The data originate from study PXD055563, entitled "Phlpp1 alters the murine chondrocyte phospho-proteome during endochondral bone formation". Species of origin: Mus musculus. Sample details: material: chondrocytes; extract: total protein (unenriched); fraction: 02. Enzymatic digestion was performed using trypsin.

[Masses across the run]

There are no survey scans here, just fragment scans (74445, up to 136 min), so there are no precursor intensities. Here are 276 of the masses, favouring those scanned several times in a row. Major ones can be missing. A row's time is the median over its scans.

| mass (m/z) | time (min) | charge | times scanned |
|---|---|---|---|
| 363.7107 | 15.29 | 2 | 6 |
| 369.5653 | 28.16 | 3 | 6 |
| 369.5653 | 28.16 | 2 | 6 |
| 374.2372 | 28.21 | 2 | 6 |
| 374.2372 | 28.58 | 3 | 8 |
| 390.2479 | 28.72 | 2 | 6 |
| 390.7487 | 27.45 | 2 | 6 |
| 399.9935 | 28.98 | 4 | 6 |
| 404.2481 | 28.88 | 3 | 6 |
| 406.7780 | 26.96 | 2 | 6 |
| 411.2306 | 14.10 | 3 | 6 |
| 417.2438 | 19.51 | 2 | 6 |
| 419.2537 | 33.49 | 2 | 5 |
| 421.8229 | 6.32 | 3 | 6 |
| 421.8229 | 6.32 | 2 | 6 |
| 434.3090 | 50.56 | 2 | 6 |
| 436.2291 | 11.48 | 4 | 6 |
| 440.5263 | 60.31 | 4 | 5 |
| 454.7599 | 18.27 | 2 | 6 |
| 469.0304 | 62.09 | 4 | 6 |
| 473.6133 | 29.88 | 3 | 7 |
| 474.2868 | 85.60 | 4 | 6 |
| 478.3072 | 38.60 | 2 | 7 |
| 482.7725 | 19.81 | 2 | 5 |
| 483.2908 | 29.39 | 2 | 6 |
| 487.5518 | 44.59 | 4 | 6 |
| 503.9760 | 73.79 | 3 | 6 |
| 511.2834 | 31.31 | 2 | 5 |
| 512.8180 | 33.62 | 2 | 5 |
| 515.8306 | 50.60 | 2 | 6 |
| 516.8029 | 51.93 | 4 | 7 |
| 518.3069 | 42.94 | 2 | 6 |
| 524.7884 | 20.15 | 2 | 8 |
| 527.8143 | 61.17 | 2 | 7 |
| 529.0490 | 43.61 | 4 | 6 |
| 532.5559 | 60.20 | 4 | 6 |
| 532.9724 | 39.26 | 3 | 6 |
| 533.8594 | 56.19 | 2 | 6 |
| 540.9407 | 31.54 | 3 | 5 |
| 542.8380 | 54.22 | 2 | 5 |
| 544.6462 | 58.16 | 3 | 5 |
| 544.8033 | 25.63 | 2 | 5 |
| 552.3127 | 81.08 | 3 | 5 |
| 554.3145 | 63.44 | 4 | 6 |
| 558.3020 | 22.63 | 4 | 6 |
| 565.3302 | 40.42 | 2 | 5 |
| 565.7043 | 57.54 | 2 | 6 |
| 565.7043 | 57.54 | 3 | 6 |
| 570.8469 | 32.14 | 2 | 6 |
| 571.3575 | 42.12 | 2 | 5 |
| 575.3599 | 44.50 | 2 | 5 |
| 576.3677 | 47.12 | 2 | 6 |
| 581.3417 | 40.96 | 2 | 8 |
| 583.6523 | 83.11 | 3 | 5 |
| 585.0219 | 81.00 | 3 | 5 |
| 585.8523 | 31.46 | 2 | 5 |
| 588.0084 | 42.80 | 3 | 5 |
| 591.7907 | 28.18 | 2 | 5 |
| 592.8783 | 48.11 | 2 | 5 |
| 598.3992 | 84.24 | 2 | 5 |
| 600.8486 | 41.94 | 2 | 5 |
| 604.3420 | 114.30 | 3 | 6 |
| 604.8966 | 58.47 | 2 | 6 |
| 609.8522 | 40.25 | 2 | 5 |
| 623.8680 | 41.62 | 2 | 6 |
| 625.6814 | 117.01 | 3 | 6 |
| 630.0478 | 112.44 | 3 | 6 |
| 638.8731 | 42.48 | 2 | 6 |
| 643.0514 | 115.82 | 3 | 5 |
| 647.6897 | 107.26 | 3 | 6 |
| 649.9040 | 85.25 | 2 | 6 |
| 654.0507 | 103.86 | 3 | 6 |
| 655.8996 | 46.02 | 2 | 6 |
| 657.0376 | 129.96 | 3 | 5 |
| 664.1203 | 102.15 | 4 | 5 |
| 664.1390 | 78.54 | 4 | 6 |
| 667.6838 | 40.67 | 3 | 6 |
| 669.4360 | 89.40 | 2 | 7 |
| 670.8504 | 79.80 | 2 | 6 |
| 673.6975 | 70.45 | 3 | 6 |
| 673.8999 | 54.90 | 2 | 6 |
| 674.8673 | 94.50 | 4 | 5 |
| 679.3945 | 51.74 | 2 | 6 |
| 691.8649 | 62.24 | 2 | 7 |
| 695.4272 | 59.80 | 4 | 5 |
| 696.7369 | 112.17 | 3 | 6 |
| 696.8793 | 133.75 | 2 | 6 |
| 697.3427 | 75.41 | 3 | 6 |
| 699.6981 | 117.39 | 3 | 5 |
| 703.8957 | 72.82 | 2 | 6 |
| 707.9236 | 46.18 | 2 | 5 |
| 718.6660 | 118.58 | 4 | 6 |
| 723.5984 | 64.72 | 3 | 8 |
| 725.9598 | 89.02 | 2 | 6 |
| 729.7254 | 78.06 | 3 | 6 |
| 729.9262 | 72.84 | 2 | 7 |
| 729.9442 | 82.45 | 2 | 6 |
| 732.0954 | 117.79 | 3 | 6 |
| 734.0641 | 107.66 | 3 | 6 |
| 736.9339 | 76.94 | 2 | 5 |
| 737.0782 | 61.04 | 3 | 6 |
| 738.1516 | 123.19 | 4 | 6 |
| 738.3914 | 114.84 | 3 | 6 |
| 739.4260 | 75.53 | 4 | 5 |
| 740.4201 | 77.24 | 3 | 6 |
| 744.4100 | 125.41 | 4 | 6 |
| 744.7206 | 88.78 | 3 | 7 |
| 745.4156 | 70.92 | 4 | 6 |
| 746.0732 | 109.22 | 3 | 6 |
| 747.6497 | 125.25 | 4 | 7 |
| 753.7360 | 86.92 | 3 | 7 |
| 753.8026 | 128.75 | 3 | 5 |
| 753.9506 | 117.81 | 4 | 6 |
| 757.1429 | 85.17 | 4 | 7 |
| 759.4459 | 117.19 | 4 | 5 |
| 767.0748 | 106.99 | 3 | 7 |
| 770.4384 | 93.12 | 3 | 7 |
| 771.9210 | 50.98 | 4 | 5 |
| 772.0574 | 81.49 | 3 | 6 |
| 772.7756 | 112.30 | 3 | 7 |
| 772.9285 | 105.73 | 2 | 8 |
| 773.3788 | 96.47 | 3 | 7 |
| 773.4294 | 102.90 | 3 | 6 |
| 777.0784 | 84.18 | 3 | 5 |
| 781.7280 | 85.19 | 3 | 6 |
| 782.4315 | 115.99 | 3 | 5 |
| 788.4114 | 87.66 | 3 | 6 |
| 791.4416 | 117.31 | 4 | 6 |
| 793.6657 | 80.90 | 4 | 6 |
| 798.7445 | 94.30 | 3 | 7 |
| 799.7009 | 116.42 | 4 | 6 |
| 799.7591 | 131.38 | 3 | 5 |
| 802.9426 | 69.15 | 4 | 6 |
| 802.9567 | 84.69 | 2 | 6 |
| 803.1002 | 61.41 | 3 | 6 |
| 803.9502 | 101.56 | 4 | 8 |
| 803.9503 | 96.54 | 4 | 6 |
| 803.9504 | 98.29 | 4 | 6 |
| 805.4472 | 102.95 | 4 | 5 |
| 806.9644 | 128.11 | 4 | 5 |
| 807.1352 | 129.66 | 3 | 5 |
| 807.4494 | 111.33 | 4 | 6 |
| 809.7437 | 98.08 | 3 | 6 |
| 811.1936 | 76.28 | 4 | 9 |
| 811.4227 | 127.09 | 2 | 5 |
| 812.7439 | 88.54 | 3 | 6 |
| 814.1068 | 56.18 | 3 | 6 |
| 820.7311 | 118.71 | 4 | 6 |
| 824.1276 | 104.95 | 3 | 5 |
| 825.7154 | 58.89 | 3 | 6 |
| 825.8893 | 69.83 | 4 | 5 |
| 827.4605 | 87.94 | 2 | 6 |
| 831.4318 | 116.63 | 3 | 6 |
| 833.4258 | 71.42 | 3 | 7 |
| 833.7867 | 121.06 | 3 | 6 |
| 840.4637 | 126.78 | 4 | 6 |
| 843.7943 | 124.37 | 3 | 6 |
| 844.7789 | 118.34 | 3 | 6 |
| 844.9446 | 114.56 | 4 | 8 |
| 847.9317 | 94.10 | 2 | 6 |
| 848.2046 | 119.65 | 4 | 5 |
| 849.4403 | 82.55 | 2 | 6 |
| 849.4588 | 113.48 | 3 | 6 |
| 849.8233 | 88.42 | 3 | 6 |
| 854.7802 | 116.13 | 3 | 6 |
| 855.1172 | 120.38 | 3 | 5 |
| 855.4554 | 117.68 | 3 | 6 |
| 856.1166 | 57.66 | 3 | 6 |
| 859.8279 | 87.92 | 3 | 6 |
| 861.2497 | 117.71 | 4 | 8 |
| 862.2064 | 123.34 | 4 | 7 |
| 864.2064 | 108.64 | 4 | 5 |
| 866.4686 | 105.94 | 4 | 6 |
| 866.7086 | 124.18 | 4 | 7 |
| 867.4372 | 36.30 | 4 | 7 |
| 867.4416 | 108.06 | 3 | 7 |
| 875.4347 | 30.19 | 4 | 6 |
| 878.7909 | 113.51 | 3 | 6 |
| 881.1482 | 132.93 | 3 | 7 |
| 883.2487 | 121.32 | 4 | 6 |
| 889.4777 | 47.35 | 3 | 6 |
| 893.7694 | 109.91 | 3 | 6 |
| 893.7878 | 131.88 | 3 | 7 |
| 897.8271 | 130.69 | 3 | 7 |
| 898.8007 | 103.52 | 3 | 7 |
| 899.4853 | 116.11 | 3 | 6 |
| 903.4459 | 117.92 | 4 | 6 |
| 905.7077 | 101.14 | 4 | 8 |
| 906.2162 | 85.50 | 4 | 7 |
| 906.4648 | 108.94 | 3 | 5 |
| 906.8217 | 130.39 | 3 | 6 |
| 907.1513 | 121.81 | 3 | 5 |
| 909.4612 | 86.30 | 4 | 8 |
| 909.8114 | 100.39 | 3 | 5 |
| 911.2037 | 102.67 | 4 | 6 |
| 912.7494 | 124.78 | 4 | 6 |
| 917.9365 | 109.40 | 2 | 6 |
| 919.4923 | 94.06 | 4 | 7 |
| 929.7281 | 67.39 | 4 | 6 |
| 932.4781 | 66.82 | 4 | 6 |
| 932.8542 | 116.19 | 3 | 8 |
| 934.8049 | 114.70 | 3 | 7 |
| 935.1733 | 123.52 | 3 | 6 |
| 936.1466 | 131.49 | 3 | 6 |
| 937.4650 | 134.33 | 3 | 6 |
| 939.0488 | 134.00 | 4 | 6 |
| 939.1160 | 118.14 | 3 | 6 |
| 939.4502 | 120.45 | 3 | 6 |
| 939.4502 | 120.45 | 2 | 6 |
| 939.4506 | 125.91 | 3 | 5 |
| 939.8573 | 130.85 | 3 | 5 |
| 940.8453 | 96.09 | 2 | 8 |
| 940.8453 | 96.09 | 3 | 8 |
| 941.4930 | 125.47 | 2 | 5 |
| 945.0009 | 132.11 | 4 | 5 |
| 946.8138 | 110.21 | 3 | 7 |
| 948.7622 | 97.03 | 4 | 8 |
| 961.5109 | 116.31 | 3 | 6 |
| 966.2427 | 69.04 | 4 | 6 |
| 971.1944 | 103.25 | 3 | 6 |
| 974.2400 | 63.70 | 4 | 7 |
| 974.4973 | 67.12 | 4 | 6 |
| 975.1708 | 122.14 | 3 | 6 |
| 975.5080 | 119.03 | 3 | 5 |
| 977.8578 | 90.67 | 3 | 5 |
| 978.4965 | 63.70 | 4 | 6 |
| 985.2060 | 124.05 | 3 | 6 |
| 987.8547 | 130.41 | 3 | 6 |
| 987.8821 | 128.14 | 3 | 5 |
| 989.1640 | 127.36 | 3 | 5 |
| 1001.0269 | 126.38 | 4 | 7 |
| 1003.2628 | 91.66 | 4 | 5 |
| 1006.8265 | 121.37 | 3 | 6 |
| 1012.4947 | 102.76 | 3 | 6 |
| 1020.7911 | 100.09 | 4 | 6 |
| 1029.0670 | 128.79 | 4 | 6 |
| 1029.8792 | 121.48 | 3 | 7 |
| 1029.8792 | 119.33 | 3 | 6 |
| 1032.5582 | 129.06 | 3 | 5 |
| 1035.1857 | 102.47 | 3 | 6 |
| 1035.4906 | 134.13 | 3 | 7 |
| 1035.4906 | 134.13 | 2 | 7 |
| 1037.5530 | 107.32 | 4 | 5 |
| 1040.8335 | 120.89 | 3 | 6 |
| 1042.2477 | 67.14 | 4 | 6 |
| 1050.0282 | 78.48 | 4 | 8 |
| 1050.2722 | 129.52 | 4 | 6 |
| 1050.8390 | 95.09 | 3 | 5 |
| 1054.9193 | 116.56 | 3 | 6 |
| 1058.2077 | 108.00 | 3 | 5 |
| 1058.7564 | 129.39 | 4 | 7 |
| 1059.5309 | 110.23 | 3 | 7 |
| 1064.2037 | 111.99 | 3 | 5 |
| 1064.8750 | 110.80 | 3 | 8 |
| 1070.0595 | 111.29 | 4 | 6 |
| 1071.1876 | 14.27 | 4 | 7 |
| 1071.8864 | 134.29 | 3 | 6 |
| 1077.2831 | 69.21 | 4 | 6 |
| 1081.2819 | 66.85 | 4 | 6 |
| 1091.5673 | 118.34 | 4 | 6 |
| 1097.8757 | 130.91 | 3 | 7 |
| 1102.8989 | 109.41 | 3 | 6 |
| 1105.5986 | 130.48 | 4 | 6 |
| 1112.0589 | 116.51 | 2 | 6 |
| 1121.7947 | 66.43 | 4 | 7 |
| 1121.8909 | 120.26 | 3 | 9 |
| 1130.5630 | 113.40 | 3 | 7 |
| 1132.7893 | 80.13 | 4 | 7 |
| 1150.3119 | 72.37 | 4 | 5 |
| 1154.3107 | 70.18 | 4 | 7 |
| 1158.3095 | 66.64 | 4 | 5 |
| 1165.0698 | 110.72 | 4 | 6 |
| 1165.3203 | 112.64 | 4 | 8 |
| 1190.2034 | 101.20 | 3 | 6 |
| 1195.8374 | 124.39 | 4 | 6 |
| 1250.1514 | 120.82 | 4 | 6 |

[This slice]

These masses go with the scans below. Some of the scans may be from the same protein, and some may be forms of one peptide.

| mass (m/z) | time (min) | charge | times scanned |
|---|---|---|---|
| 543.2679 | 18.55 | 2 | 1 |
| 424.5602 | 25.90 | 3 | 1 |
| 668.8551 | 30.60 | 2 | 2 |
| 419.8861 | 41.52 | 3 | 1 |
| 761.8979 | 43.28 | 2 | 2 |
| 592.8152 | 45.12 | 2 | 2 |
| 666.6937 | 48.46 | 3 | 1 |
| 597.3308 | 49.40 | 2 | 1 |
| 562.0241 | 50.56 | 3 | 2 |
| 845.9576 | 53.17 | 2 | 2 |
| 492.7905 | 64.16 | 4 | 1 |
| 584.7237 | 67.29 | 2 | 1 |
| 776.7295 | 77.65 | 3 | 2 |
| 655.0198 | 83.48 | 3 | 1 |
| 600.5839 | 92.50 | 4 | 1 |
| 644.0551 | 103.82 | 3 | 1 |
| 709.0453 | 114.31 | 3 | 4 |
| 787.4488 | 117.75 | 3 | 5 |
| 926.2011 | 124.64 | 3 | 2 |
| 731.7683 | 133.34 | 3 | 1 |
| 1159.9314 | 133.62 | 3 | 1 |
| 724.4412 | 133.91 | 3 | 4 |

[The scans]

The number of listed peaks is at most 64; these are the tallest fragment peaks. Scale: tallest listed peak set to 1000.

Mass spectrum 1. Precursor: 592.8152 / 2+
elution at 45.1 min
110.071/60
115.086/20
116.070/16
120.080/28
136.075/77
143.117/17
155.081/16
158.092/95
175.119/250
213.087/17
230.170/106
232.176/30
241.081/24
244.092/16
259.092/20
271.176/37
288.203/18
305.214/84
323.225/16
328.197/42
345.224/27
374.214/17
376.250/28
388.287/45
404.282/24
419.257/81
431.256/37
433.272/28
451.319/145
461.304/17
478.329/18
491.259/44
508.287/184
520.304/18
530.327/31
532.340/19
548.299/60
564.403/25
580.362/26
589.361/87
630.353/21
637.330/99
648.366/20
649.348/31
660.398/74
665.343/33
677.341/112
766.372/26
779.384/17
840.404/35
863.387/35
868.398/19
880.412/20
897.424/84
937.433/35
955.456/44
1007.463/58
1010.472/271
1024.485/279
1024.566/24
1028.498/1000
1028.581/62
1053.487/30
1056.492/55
Labelled peaks: 136.075 Y immonium | 158.092 y1-NH3 | 175.119 y1 | 271.176 y2-NH3 | 288.203 y2 | 305.214 whole tag | 328.197 y3-NH3 | 345.224 y3 | 419.257 b1 | 491.259 y4-NH3 | 508.287 y4 | 520.304 a2 | 548.299 b2 | 637.330 y5 | 649.348 a3 | 677.341 b3 | 766.372 y6 | 840.404 b4 | 897.424 b5
Leading candidate: (tmtpro)-NEEYGLR
Posterior probability: 0.99
Protein: Tight junction protein 1 (Tjp1, P39447) (or a close relative)

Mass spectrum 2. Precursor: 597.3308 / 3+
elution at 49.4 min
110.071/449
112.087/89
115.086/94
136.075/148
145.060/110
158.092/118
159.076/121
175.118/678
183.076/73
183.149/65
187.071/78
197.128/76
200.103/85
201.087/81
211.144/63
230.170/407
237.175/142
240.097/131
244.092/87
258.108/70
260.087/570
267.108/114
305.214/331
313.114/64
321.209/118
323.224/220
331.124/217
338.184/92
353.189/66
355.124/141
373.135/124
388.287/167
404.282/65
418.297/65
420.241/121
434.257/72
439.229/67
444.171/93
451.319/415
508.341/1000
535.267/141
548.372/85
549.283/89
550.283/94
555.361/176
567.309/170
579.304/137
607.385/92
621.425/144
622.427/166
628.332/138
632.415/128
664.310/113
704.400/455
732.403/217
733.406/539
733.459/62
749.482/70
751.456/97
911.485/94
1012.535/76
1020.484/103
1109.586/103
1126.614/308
Labelled peaks: none
Leading candidate: unidentified

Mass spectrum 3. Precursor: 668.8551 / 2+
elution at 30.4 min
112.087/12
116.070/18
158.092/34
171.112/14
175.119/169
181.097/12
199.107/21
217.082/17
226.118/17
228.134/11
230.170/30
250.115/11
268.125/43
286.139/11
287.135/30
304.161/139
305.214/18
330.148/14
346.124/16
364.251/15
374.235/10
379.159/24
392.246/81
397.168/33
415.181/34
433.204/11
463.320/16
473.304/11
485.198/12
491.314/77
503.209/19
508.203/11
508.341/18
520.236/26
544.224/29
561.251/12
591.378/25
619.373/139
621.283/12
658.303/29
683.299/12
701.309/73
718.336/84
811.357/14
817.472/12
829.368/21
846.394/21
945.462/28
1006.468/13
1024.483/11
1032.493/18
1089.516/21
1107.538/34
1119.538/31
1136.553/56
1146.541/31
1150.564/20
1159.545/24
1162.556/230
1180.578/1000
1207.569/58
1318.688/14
Labelled peaks: 112.087 R-NH3 immonium | 158.092 y1-NH3 | 175.119 y1 | 286.139 int PTS | 287.135 y2-NH3 | 304.161 y2 | 305.214 whole tag | 346.124 int SEE | 364.251 a1 | 392.246 b1 | 415.181 int PTSE | 433.204 y3 | 463.320 a2 | 473.304 b2-H2O | 491.314 b2 | 503.209 y4-NH3 | 520.236 y4 | 544.224 int PTSEE | 591.378 a3 | 619.373 b3 | 621.283 y5 | 701.309 y6-NH3 | 718.336 y6 | 817.472 b5 | 829.368 y7-NH3 | 846.394 y7 | 945.462 y8
Leading candidate: (tmtpro)-SVQPTSEER
Posterior probability: 0.99
Protein: Septin-9 (Septin9, Q80UG5)

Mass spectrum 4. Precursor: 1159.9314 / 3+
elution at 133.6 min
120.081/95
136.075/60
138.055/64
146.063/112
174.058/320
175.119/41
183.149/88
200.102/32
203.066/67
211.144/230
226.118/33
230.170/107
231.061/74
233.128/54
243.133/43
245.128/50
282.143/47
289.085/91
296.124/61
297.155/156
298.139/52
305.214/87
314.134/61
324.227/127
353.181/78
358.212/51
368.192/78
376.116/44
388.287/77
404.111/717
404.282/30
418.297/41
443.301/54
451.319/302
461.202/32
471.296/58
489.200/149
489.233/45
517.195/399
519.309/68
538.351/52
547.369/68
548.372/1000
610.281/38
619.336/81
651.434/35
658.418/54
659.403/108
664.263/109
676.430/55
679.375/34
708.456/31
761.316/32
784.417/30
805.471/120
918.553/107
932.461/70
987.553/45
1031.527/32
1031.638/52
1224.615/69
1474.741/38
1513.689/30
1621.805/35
Labelled peaks: 120.081 F immonium | 136.075 Y immonium | 146.063 a1 | 174.058 b1 | 183.149 int PL-CO | 200.102 int AQ | 203.066 int DD-CO | 211.144 int PL | 226.118 int QP | 231.061 int DD | 243.133 int EI | 245.128 int FP | 289.085 b2 | 296.124 int PSE-H2O | 297.155 int PAQ | 298.139 int EPA | 305.214 whole tag | 314.134 int PSE | 324.227 int PLI | 358.212 int LFP | 368.192 int PAQA | 376.116 a3 | 404.111 b3 | 451.319 y1 | 461.202 int FPSE | 471.296 int LFPL | 489.200 a4 | 489.233 int PYVE | 517.195 b4 | 548.372 y2 | 610.281 int PSEPAQ | 658.418 y3-H2O | 659.403 y3-NH3 | 664.263 b5 | 676.430 y3 | 761.316 b6 | 805.471 y4 | 918.553 y5 | 1031.638 y6
Leading candidate: (ac)-MDDLFPLIFPSEPAQASGPYVEIIEQPK(tmtpro)
Posterior probability: 0.90
Protein: Transcription factor p65 (Rela, Q04207)

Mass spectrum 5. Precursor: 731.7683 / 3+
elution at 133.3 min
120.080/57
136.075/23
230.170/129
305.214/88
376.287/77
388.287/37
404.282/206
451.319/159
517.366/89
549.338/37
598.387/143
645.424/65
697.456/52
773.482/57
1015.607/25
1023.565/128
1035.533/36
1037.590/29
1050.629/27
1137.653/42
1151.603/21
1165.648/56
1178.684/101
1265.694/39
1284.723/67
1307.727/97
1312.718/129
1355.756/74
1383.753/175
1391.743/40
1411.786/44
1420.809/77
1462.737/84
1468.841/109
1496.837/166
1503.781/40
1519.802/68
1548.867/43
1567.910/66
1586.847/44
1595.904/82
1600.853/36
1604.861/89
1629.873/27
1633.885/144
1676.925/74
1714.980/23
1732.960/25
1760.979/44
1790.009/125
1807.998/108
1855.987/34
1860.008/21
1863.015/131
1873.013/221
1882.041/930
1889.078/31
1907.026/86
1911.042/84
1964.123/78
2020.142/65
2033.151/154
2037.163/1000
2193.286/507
Labelled peaks: 120.080 F immonium | 305.214 whole tag | 376.287 a1 | 404.282 b1 | 451.319 y1 | 517.366 b2 | 598.387 y2 | 645.424 b3 | 697.456 y3 | 773.482 b4 | 1037.590 b6 | 1137.653 a8 | 1165.648 b8 | 1284.723 a9 | 1307.727 y9 | 1312.718 b9 | 1355.756 a10 | 1383.753 b10 | 1420.809 y10 | 1468.841 a11 | 1496.837 b11 | 1548.867 y11 | 1567.910 a12 | 1595.904 b12 | 1676.925 y12 | 1790.009 y13 | 2193.286 prec
Leading candidate: (tmtpro)-VIQQLEGAFALVFK(tmtpro) and a sodium ion in place of a proton (+21.982 Da), position not fixed by the fragments
Posterior probability: 0.90
Protein: Glutamine--fructose-6-phosphate aminotransferase [isomerizing] 2 (Gfpt2, Q9Z2Z9) (or a close relative)

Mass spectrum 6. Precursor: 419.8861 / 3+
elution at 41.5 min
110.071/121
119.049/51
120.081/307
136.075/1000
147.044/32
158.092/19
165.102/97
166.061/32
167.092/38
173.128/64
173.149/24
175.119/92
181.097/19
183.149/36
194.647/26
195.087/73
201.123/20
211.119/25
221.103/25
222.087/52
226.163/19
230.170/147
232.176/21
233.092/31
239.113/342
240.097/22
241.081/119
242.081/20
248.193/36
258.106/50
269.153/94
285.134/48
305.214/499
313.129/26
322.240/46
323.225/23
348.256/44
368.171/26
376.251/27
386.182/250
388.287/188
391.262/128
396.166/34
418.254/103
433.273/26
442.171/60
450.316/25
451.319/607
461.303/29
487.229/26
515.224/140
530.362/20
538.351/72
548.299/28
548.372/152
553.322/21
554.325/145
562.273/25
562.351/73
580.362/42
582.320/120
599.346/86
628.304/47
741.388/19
Labelled peaks: 110.071 H immonium | 120.081 F immonium | 136.075 Y immonium | 211.119 a2 | 221.103 b2-H2O | 226.163 y1 2+ | 239.113 b2 | 285.134 int HF | 305.214 whole tag | 368.171 b3-H2O | 386.182 b3 | 451.319 y1 | 487.229 a4 | 515.224 b4 | 562.351 y2-H2O | 580.362 y2
Leading candidate: THFEYEK(tmtpro)
Posterior probability: 0.95
Protein: Tight junction protein 1 (Tjp1, P39447)

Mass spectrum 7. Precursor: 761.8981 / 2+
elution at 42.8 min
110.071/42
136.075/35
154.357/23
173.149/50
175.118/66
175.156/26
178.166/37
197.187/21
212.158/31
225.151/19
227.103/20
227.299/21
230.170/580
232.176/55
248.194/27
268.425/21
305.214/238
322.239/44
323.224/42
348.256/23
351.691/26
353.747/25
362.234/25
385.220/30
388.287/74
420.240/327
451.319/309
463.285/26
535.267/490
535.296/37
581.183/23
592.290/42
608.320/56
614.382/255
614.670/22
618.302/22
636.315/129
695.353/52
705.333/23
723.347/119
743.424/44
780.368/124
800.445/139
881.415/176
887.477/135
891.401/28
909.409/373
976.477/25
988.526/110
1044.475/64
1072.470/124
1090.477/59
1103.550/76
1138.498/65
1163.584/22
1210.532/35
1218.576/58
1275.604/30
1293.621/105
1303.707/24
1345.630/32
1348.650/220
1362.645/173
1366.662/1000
Labelled peaks: 136.075 Y immonium | 305.214 whole tag | 420.240 b1 | 451.319 y1 | 535.267 b2 | 608.320 a3 | 614.382 y2 | 618.302 b3-H2O | 636.315 b3 | 695.353 a4 | 705.333 b4-H2O | 723.347 b4 | 743.424 y3 | 780.368 b5 | 800.445 y4 | 881.415 a6 | 887.477 y5 | 891.401 b6-H2O | 909.409 b6 | 988.526 y6 | 1044.475 a7 | 1072.470 b7 | 1103.550 y7
Leading candidate: (tmtpro)-N(deam)DTSGEYK(tmtpro)
Posterior probability: 0.99
Protein: Annexin A6 (Anxa6, P14824)

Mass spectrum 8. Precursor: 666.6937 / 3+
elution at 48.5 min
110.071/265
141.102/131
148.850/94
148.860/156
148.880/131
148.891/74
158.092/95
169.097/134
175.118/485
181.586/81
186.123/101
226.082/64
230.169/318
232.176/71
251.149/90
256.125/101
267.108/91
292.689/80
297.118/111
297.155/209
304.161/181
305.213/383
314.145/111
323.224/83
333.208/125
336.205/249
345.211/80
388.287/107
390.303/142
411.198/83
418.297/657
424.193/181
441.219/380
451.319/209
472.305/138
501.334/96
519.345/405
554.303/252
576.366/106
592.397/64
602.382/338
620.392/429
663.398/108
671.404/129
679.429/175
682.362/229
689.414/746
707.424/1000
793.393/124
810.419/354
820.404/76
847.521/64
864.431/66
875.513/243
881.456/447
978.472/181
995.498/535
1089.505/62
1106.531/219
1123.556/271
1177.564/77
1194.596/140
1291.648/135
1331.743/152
Labelled peaks: 110.071 H immonium | 141.102 int PA-CO | 158.092 y1-NH3 | 169.097 int PA | 175.118 y1 | 251.149 int LH | 267.108 int HE | 297.155 int PAQ | 304.161 y2 | 305.213 whole tag | 314.145 int AQN | 390.303 a1 | 411.198 int PAQN | 418.297 b1 | 424.193 y3-NH3 | 441.219 y3 | 501.334 b2-H2O | 519.345 b2 | 554.303 y4 | 592.397 a3 | 602.382 b3-H2O | 620.392 b3 | 679.429 a4 | 682.362 y5 | 689.414 b4-H2O | 707.424 b4 | 793.393 y6-NH3 | 810.419 y6 | 847.521 a6 | 864.431 y7-NH3 | 875.513 b6 | 881.456 y7 | 978.472 y8-NH3 | 995.498 y8 | 1106.531 y9-NH3 | 1123.556 y9 | 1177.564 y10-NH3 | 1194.596 y10 | 1291.648 y11
Leading candidate: (tmtpro)-LTTSPAQNAQQLHER
Posterior probability: 0.99
Protein: Engulfment and cell motility protein 1 (Elmo1, Q8BPU7)

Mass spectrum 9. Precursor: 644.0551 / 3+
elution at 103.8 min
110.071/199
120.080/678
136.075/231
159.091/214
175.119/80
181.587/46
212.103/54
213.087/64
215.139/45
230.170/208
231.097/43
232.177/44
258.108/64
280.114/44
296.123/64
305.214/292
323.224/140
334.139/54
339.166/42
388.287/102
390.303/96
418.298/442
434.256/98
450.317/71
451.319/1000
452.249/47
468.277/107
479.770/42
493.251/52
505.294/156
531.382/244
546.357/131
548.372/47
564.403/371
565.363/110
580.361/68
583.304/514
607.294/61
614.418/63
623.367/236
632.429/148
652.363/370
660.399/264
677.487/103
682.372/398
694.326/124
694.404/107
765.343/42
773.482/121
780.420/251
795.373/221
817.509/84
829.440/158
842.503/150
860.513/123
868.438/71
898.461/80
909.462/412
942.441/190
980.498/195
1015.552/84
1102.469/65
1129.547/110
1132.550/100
Labelled peaks: 136.075 Y immonium | 305.214 whole tag | 390.303 a1 | 418.298 b1 | 451.319 y1 | 546.357 b2 | 564.403 y2 | 660.399 b3 | 677.487 y3 | 773.482 b4 | 842.503 b5-H2O | 860.513 b5
Leading candidate: (tmtpro)-LQNLSYTEILK(tmtpro)
Posterior probability: 0.99
Protein: Engulfment and cell motility protein 1 (Elmo1, Q8BPU7)

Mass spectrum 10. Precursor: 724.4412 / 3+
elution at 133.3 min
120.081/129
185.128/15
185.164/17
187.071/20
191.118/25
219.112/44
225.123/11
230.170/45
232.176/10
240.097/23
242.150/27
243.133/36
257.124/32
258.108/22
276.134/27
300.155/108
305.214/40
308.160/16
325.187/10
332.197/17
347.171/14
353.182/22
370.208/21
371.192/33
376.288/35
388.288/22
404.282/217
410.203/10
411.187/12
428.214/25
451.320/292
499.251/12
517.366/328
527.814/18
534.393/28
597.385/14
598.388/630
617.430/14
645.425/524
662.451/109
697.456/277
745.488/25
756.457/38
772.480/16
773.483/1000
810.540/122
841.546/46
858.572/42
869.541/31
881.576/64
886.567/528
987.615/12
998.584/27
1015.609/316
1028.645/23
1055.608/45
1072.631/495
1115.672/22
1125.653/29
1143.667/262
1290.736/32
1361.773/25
Relative to scan 5, this peptide measures about 21.98 Da lighter. Recurring here: scan 5's b1, b2, b3, b4, y1, y2 and y3. Moved by the same mass: that scan's b6 to 1015.609, b8 to 1143.667, b9 to 1290.736, b10 to 1361.773.
Labelled peaks: 120.081 F immonium | 185.128 int AL | 187.071 int EG | 191.118 int AF-CO | 219.112 int AF | 225.123 int LE-H2O | 240.097 int EGA-H2O | 242.150 int IQ | 243.133 int LE | 257.124 int QQ | 258.108 int EGA | 276.134 int GAF | 300.155 int LEG | 305.214 whole tag | 332.197 int FAL | 347.171 int GAFA | 353.182 int QLE-H2O | 370.208 int IQQ | 371.192 int QLE | 376.288 a1 | 404.282 b1 | 428.214 int QLEG | 451.320 y1 | 499.251 int QQLE | 517.366 b2 | 598.388 y2 | 617.430 a3 | 645.425 b3 | 697.456 y3 | 745.488 a4 | 756.457 b4-NH3 | 773.483 b4 | 810.540 y4 | 858.572 a5 | 869.541 b5-NH3 | 881.576 y5 | 886.567 b5 | 987.615 a6 | 998.584 b6-NH3 | 1015.609 b6 | 1028.645 y6 | 1055.608 b7-NH3 | 1072.631 b7 | 1115.672 a8 | 1125.653 b8-H2O | 1143.667 b8 | 1290.736 b9 | 1361.773 b10
Leading candidate: (tmtpro)-VIQQLEGAFALVFK(tmtpro)
Posterior probability: 0.99
Protein: Glutamine--fructose-6-phosphate aminotransferase [isomerizing] 2 (Gfpt2, Q9Z2Z9) (or a close relative)

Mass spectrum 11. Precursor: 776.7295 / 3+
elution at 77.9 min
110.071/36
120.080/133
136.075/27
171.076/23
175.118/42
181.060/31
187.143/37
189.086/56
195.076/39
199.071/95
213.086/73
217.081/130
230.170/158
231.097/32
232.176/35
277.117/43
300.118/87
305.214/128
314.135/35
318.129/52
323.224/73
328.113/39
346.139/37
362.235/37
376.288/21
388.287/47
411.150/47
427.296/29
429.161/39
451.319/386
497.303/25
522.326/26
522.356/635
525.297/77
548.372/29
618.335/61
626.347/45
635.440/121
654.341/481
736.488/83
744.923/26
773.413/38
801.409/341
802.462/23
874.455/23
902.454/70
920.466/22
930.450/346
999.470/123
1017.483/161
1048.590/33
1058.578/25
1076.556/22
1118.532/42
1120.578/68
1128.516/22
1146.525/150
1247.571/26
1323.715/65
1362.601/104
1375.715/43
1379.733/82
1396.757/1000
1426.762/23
Labelled peaks: 120.080 F immonium | 136.075 Y immonium | 189.086 int ES-CO | 199.071 int ES-H2O | 213.086 int ET-H2O | 217.081 int ES | 231.097 int ET | 277.117 int EF | 300.118 int SET-H2O | 305.214 whole tag | 318.129 int SET | 362.235 b1 | 451.319 y1 | 497.303 a2 | 522.356 y2 | 525.297 b2 | 626.347 a3 | 635.440 y3 | 654.341 b3 | 736.488 y4 | 773.413 a4 | 801.409 b4 | 902.454 a5 | 930.450 b5 | 999.470 b6-H2O | 1017.483 b6 | 1118.532 a7 | 1128.516 b7-H2O | 1146.525 b7 | 1247.571 b8 | 1362.601 b9
Leading candidate: (tmtpro)-GYEFESETDTETIAK(tmtpro)
Posterior probability: 0.99
Protein: Glutamine--fructose-6-phosphate aminotransferase [isomerizing] 2 (Gfpt2, Q9Z2Z9)

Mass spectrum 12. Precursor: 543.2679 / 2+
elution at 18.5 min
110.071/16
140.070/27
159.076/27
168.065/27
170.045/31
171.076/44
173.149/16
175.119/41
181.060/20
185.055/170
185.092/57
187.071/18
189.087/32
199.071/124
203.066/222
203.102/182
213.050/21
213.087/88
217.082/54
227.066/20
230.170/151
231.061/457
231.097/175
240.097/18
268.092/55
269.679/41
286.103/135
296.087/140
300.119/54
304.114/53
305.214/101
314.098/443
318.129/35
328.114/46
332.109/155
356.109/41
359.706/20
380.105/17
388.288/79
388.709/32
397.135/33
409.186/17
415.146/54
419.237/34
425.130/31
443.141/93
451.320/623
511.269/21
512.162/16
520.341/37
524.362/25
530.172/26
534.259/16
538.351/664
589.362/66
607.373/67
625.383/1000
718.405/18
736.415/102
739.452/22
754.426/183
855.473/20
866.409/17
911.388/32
Labelled peaks: 189.087 int DT-CO | 199.071 int DT-H2O | 203.066 a2 | 203.102 int TE-CO | 213.050 b2-H2O | 213.087 int TE-H2O | 217.082 int DT | 231.061 b2 | 231.097 int TE | 300.119 int TES-H2O | 304.114 a3 | 305.214 whole tag | 314.098 b3-H2O | 318.129 int TES | 332.109 b3 | 419.237 y5-H2O 2+ | 443.141 b4-H2O | 451.320 y1 | 520.341 y2-H2O | 530.172 b5-H2O | 534.259 prec-H2O 2+ | 538.351 y2 | 607.373 y3-H2O | 625.383 y3 | 736.415 y4-H2O | 754.426 y4 | 855.473 y5
Leading candidate: DDTESSK(tmtpro)
Posterior probability: 0.99
Protein: Glutamine--fructose-6-phosphate aminotransferase [isomerizing] 2 (Gfpt2, Q9Z2Z9)

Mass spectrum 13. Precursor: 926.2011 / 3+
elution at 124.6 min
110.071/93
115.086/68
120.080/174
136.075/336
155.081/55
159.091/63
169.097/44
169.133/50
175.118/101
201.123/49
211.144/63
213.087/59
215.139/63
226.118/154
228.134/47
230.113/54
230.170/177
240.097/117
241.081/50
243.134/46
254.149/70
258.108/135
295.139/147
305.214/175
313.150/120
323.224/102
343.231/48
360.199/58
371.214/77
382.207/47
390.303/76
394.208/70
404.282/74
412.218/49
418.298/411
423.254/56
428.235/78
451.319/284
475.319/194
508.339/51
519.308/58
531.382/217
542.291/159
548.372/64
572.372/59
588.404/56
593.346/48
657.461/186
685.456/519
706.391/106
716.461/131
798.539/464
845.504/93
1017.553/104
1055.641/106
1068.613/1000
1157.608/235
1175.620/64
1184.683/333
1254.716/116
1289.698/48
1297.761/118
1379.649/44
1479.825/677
Labelled peaks: 155.081 int GP | 175.118 y1 | 211.144 int PL | 215.139 int TL | 226.118 int PQ | 228.134 int VQ | 230.113 int QT | 240.097 int EQ-H2O | 243.134 int LE | 254.149 int VPG | 258.108 int EQ | 295.139 int PQS-H2O | 305.214 whole tag | 313.150 int PQS | 360.199 y4 | 382.207 int PGVQ | 390.303 a1 | 412.218 int PQSV | 418.298 b1 | 475.319 b2 | 572.372 b3 | 657.461 a4 | 685.456 b4 | 798.539 b5 | 1055.641 b7 | 1068.613 y11 | 1184.683 b8 | 1254.716 y13 | 1297.761 b9 | 1479.825 y15
Leading candidate: (tmtpro)-LGPLLEQEIPQSVPGVQTLLGAGR
Posterior probability: 0.99
Protein: PH-interacting protein (Phip, Q8VDD9)

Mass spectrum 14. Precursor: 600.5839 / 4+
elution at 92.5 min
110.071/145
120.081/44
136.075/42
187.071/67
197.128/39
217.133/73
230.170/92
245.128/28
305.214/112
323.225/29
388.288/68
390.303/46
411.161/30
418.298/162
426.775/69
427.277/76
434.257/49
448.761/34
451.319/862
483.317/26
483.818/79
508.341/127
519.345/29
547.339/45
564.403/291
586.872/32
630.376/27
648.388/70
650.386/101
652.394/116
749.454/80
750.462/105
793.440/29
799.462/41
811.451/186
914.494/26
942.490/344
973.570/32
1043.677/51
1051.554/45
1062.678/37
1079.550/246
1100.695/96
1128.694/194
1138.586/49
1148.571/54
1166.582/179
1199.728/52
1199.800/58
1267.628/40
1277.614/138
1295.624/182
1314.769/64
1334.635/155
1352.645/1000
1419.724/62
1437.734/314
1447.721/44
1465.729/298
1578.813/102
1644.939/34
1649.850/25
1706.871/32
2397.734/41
Labelled peaks: 110.071 H immonium | 136.075 Y immonium | 187.071 int EG | 305.214 whole tag | 411.161 int HSEG | 434.257 b1 | 451.319 y1 | 519.345 a2 | 547.339 b2 | 564.403 y2 | 630.376 b3-H2O | 648.388 b3 | 750.462 y4 | 793.440 b4-H2O | 811.451 b4 | 914.494 a5 | 942.490 b5 | 1051.554 a6 | 1079.550 b6 | 1138.586 a7 | 1148.571 b7-H2O | 1166.582 b7 | 1267.628 a8 | 1277.614 b8-H2O | 1295.624 b8 | 1334.635 b9-H2O | 1352.645 b9 | 1437.734 a10 | 1447.721 b10-H2O | 1465.729 b10 | 1578.813 b11 | 1649.850 b12 | 1706.871 b13
Leading candidate: (tmtpro)-EITYMHSEGILAGELK(tmtpro)
Posterior probability: 0.99
Protein: Glutamine--fructose-6-phosphate aminotransferase [isomerizing] 2 (Gfpt2, Q9Z2Z9) (or a close relative)

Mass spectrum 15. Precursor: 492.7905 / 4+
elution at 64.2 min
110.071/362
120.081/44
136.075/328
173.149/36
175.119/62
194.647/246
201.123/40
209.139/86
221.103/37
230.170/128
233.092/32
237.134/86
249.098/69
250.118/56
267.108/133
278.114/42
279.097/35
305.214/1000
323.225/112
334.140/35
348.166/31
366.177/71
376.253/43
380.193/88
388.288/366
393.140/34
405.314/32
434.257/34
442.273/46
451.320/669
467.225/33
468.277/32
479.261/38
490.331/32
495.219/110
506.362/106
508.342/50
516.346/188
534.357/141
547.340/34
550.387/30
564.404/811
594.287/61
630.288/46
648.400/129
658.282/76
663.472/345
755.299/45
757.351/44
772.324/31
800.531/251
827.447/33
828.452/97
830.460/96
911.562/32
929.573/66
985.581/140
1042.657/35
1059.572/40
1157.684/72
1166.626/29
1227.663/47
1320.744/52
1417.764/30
Labelled peaks: 110.071 H immonium | 136.075 Y immonium | 209.139 int HV-CO | 237.134 int HV | 249.098 int EH-H2O | 250.118 int NY-CO | 267.108 int EH | 278.114 int NY | 279.097 int YD | 305.214 whole tag | 348.166 int EHV-H2O | 366.177 int EHV | 380.193 int IEH | 393.140 int NYD | 405.314 a1 | 451.320 y1 | 479.261 int IEHV | 495.219 int DIEH | 506.362 a2 | 516.346 b2-H2O | 534.357 b2 | 564.404 y2 | 648.400 b3 | 663.472 y3 | 800.531 y4 | 911.562 y5-H2O | 929.573 y5 | 1042.657 y6 | 1157.684 y7 | 1320.744 y8 | 1417.764 y9-NH3
Leading candidate: K(tmtpro)TNYDIEHVIK(tmtpro)
Posterior probability: 0.80
Other candidates: (tmtpro)-KTNYDIEHVIK(tmtpro) (0.20)
Protein: Annexin A6 (Anxa6, P14824)

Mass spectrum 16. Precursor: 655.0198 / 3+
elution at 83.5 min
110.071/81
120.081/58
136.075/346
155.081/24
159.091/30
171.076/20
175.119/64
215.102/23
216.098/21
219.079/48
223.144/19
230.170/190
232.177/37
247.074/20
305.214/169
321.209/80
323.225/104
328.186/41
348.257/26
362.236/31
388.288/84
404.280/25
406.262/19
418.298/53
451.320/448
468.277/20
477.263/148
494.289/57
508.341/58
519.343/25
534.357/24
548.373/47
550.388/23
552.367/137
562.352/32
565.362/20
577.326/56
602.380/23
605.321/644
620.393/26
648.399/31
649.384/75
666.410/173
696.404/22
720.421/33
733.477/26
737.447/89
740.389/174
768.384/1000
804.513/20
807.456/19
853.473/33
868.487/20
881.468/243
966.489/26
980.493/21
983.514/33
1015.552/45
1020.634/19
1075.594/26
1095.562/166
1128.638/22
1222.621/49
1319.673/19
Labelled peaks: 136.075 Y immonium | 215.102 int VD | 216.098 int NT | 219.079 int DM-CO | 247.074 int DM | 305.214 whole tag | 328.186 int IVD | 362.236 b1 | 451.320 y1 | 477.263 b2 | 534.357 y2-H2O | 552.367 y2 | 577.326 a3 | 605.321 b3 | 648.399 y3-H2O | 649.384 y3-NH3 | 666.410 y3 | 720.421 y4-NH3 | 737.447 y4 | 740.389 a4 | 768.384 b4 | 853.473 a5 | 868.487 y5 | 881.468 b5 | 966.489 y6-NH3 | 983.514 y6 | 1095.562 b7
Leading candidate: (tmtpro)-GDQYIVDMANTK(tmtpro)
Posterior probability: 0.99
Protein: WD repeat-containing protein 70 (Wdr70, Q3TWF6)

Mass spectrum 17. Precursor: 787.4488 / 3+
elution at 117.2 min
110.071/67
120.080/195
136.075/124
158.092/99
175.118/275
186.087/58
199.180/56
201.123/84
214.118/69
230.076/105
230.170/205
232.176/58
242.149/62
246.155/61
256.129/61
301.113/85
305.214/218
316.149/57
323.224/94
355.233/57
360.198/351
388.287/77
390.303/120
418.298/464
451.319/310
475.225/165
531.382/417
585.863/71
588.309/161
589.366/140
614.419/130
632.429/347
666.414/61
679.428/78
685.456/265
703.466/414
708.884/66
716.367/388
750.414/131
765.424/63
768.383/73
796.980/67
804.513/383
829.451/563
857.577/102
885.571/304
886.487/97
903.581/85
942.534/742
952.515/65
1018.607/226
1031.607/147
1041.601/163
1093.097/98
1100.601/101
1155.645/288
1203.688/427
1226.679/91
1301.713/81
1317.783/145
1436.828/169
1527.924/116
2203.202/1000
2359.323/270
Labelled peaks: 120.080 F immonium | 158.092 y1-NH3 | 175.118 y1 | 305.214 whole tag | 589.366 y5 | 708.884 b8 2+ | 765.424 b9 2+ | 768.383 b5 | 796.980 y11 2+ | 886.487 b11 2+ | 1031.607 y9
Leading candidate: (tmtpro)-GFGSDK(tmtpro)ESILELITSR
Posterior probability: 0.90
Protein: Annexin A6 (Anxa6, P14824)

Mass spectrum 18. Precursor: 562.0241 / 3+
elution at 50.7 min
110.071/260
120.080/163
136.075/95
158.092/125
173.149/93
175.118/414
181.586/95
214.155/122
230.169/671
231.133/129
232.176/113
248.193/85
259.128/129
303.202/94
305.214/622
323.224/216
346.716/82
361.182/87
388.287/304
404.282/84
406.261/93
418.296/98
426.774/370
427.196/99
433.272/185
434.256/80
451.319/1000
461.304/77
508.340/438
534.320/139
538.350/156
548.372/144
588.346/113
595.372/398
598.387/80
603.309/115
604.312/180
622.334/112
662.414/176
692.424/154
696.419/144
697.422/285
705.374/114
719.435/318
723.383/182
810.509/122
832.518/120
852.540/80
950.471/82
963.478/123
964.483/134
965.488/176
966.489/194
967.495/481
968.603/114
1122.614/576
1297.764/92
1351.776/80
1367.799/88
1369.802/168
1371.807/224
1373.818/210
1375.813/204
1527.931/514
Labelled peaks: 305.214 whole tag | 426.774 b2 2+ | 451.319 y1 | 662.414 y3 | 719.435 y4 | 832.518 y5 | 852.540 b2
Leading candidate: (tmtpro)-K(tmtpro)DIGPNK(tmtpro)
Posterior probability: 0.95
Protein: Heat shock-related 70 kDa protein 2 (Hspa2, P17156)

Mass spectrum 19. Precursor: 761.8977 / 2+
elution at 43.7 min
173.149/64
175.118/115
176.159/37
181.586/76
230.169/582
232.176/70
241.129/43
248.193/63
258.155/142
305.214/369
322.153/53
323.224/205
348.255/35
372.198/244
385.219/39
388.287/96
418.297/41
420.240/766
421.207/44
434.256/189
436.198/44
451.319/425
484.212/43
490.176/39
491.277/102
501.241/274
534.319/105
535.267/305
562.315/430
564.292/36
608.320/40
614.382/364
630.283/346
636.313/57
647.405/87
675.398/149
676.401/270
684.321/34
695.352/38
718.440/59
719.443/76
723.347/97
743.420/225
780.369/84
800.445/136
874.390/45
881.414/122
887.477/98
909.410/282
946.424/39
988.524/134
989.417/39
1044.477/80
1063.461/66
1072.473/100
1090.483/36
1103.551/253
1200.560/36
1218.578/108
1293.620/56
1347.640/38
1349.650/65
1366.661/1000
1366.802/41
Same precursor as scan 7. The peaks in common include that scan's b7, y1, y2, y3, y4, y5, y6 and y7.
Labelled peaks: 305.214 whole tag | 420.240 b1 | 451.319 y1 | 535.267 b2 | 608.320 a3 | 614.382 y2 | 636.313 b3 | 695.352 a4 | 723.347 b4 | 743.420 y3 | 780.369 b5 | 800.445 y4 | 881.414 a6 | 887.477 y5 | 909.410 b6 | 988.524 y6 | 1044.477 a7 | 1072.473 b7 | 1103.551 y7
Leading candidate: (tmtpro)-N(deam)DTSGEYK(tmtpro)
Posterior probability: 0.99
Protein: Annexin A6 (Anxa6, P14824)

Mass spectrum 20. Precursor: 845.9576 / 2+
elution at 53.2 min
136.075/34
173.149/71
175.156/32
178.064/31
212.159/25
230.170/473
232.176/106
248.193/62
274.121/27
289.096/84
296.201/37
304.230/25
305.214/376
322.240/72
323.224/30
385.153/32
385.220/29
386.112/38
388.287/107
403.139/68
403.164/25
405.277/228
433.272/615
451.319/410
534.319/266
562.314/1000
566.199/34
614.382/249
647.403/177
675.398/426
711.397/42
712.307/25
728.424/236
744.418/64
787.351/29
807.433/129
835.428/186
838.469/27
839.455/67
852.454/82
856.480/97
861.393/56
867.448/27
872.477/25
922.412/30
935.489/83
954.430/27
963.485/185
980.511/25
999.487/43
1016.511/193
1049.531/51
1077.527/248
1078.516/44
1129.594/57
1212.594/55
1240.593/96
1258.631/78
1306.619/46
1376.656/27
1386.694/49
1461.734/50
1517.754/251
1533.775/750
Labelled peaks: 136.075 Y immonium | 274.121 int IC(cam) | 289.096 int C(cam)Q | 305.214 whole tag | 385.153 int EIC(cam)-H2O | 403.139 int C(cam)QN | 403.164 int EIC(cam) | 405.277 a1 | 433.272 b1 | 451.319 y1 | 534.319 a2 | 562.314 b2 | 566.199 int C(cam)QNY | 614.382 y2 | 647.403 a3 | 675.398 b3 | 711.397 y3-NH3 | 728.424 y3 | 807.433 a4 | 835.428 b4 | 838.469 y4-H2O | 839.455 y4-NH3 | 856.480 y4 | 935.489 a5 | 963.485 b5 | 999.487 y5-NH3 | 1016.511 y5 | 1049.531 a6 | 1077.527 b6 | 1129.594 y6 | 1212.594 a7 | 1240.593 b7 | 1258.631 y7
Leading candidate: (tmtpro)-QEIC(cam)QNYK(tmtpro)
Posterior probability: 0.99
Protein: Annexin A6 (Anxa6, P14824)

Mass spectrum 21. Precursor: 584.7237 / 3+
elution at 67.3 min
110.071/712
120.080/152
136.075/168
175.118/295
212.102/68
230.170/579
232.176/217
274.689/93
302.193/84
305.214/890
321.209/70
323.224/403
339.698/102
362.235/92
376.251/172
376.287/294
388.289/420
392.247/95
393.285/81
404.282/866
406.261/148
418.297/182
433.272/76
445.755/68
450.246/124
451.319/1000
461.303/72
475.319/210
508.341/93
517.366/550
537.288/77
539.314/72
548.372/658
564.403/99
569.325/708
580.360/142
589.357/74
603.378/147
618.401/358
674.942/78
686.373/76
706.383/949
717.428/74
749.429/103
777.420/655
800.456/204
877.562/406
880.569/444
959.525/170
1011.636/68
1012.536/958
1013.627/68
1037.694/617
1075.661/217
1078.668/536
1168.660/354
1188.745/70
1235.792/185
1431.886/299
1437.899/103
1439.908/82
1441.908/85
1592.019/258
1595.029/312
Labelled peaks: 305.214 whole tag | 376.287 a1 | 404.282 b1 | 451.319 y1 | 517.366 b2 | 618.401 y6 2+ | 674.942 y7 2+ | 1037.694 y4 | 1235.792 y6
Leading candidate: (tmtpro)-VIPTPGK(tmtpro)K(tmtpro)
Posterior probability: 0.35
Other candidates: (tmtpro)-VIPTK(tmtpro)GPK(tmtpro) (0.15); (tmtpro)-VIPASK(tmtpro)PK(tmtpro) (0.05); anything else (0.45)

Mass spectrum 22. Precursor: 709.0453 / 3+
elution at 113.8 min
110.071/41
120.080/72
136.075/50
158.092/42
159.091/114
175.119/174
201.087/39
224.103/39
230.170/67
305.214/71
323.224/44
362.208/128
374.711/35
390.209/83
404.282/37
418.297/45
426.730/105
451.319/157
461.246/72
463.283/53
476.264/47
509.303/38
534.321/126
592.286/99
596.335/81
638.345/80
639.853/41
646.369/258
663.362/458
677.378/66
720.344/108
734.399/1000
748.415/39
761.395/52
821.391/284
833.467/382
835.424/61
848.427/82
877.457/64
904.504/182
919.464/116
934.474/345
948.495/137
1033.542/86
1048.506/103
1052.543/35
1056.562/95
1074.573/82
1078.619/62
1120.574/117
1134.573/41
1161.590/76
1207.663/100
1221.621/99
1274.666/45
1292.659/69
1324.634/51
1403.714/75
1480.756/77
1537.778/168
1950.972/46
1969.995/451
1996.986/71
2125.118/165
Labelled peaks: 158.092 y1-NH3 | 175.119 y1 | 201.087 int AE | 305.214 whole tag | 390.209 y3 | 461.246 y4 | 463.283 b2 | 534.321 b3 | 592.286 y5 | 663.362 b4 | 720.344 y6 | 734.399 b5 | 821.391 y7 | 833.467 b6 | 904.504 b7 | 934.474 y8 | 1033.542 y9 | 1074.573 b9-H2O | 1120.574 y10 | 1221.621 y11 | 1292.659 y12 | 2125.118 prec
Leading candidate: (tmtpro)-SAAEAVATSVLTQMASQR
Posterior probability: 0.99
Protein: Cyclic AMP-dependent transcription factor ATF-7 (Atf7, Q3TZR9)

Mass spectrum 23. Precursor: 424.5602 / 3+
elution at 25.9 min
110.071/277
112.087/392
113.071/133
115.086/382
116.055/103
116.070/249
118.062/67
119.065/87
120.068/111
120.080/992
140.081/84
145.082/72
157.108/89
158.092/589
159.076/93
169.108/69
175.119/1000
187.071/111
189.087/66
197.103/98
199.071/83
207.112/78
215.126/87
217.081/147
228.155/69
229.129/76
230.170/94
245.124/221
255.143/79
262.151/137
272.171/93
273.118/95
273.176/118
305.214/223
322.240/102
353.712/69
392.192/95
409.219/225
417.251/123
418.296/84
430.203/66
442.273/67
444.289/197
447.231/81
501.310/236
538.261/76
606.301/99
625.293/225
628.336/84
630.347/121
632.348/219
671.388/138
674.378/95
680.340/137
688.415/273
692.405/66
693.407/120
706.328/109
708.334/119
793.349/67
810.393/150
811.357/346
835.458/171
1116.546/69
Labelled peaks: 112.087 R-NH3 immonium | 120.080 F immonium | 157.108 y1-H2O | 158.092 y1-NH3 | 159.076 int GE-CO | 175.119 y1 | 187.071 int GE | 189.087 int ES-CO | 199.071 int ES-H2O | 217.081 int ES | 245.124 y2-NH3 | 262.151 y2 | 305.214 whole tag | 392.192 y3-NH3 | 409.219 y3 | 501.310 b2-NH3 | 538.261 y4 | 625.293 y5 | 630.347 b3-NH3 | 793.349 y7-H2O | 811.357 y7
Leading candidate: (tmtpro)-RGESEFSR
Posterior probability: 0.99
Protein: DNA repair protein SWI5 homolog (Swi5, A0A0A0MQ99)

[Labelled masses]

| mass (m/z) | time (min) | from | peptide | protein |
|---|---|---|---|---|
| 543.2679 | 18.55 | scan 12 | DDTESSK(tmtpro) | Gfpt2 |
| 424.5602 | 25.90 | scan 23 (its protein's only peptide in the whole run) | (tmtpro)-RGESEFSR | Swi5 (rests on one peptide) |
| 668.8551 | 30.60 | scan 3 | (tmtpro)-SVQPTSEER | Septin9 |
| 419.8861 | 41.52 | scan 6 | THFEYEK(tmtpro) | Tjp1 |
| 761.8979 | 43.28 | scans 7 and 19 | (tmtpro)-N(deam)DTSGEYK(tmtpro) | Anxa6 |
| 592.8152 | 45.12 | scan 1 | (tmtpro)-NEEYGLR | Tjp1 (or a close relative) |
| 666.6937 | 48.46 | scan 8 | (tmtpro)-LTTSPAQNAQQLHER | Elmo1 |
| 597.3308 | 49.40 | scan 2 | not assigned | - |
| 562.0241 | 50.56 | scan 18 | (tmtpro)-K(tmtpro)DIGPNK(tmtpro) | Hspa2 |
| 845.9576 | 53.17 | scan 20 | (tmtpro)-QEIC(cam)QNYK(tmtpro) | Anxa6 |
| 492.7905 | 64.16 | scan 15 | K(tmtpro)TNYDIEHVIK(tmtpro) (site uncertain) | Anxa6 |
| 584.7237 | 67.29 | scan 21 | (tmtpro)-VIPTPGK(tmtpro)K(tmtpro) (only a guess) | - |
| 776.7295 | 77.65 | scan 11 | (tmtpro)-GYEFESETDTETIAK(tmtpro) | Gfpt2 |
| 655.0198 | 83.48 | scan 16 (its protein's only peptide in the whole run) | (tmtpro)-GDQYIVDMANTK(tmtpro) | Wdr70 (rests on one peptide) |
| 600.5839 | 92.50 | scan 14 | (tmtpro)-EITYMHSEGILAGELK(tmtpro) | Gfpt2 (or a close relative) |
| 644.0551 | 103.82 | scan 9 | (tmtpro)-LQNLSYTEILK(tmtpro) | Elmo1 |
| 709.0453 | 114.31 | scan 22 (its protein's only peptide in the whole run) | (tmtpro)-SAAEAVATSVLTQMASQR | Atf7 (rests on one peptide) |
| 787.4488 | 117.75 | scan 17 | (tmtpro)-GFGSDK(tmtpro)ESILELITSR | Anxa6 |
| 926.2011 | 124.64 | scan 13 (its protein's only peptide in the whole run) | (tmtpro)-LGPLLEQEIPQSVPGVQTLLGAGR | Phip (rests on one peptide) |
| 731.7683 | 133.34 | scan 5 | (tmtpro)-VIQQLEGAFALVFK(tmtpro) + a sodium ion in place of a proton (+21.982 Da) (site open) | Gfpt2 (or a close relative) |
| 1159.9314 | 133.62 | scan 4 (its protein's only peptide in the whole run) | (ac)-MDDLFPLIFPSEPAQASGPYVEIIEQPK(tmtpro) | Rela (rests on one peptide) |
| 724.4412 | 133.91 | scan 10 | (tmtpro)-VIQQLEGAFALVFK(tmtpro) | Gfpt2 (or a close relative) |

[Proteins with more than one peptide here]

- Scans 1 and 6: 2 peptides of Tight junction protein 1 (Tjp1, P39447). These scans cover residues 195-201 and 523-529 of its 1745 residues. 1 of the peptides could also come from a close relative.
- Scans 5, 10, 11, 12 and 14: 4 peptides of Glutamine--fructose-6-phosphate aminotransferase [isomerizing] 2 (Gfpt2, Q9Z2Z9). These scans cover residues 137-151, 174-187, 562-577 and 624-630 of its 682 residues. 2 of the peptides could also come from a close relative.
- Scans 7, 15, 17, 19 and 20: 4 peptides of Annexin A6 (Anxa6, P14824). These scans cover residues 35-50, 56-63, 307-314 and 569-579 of its 673 residues.
- Scans 8 and 9: 2 peptides of Engulfment and cell motility protein 1 (Elmo1, Q8BPU7). These scans cover residues 77-91 and 506-516 of its 727 residues.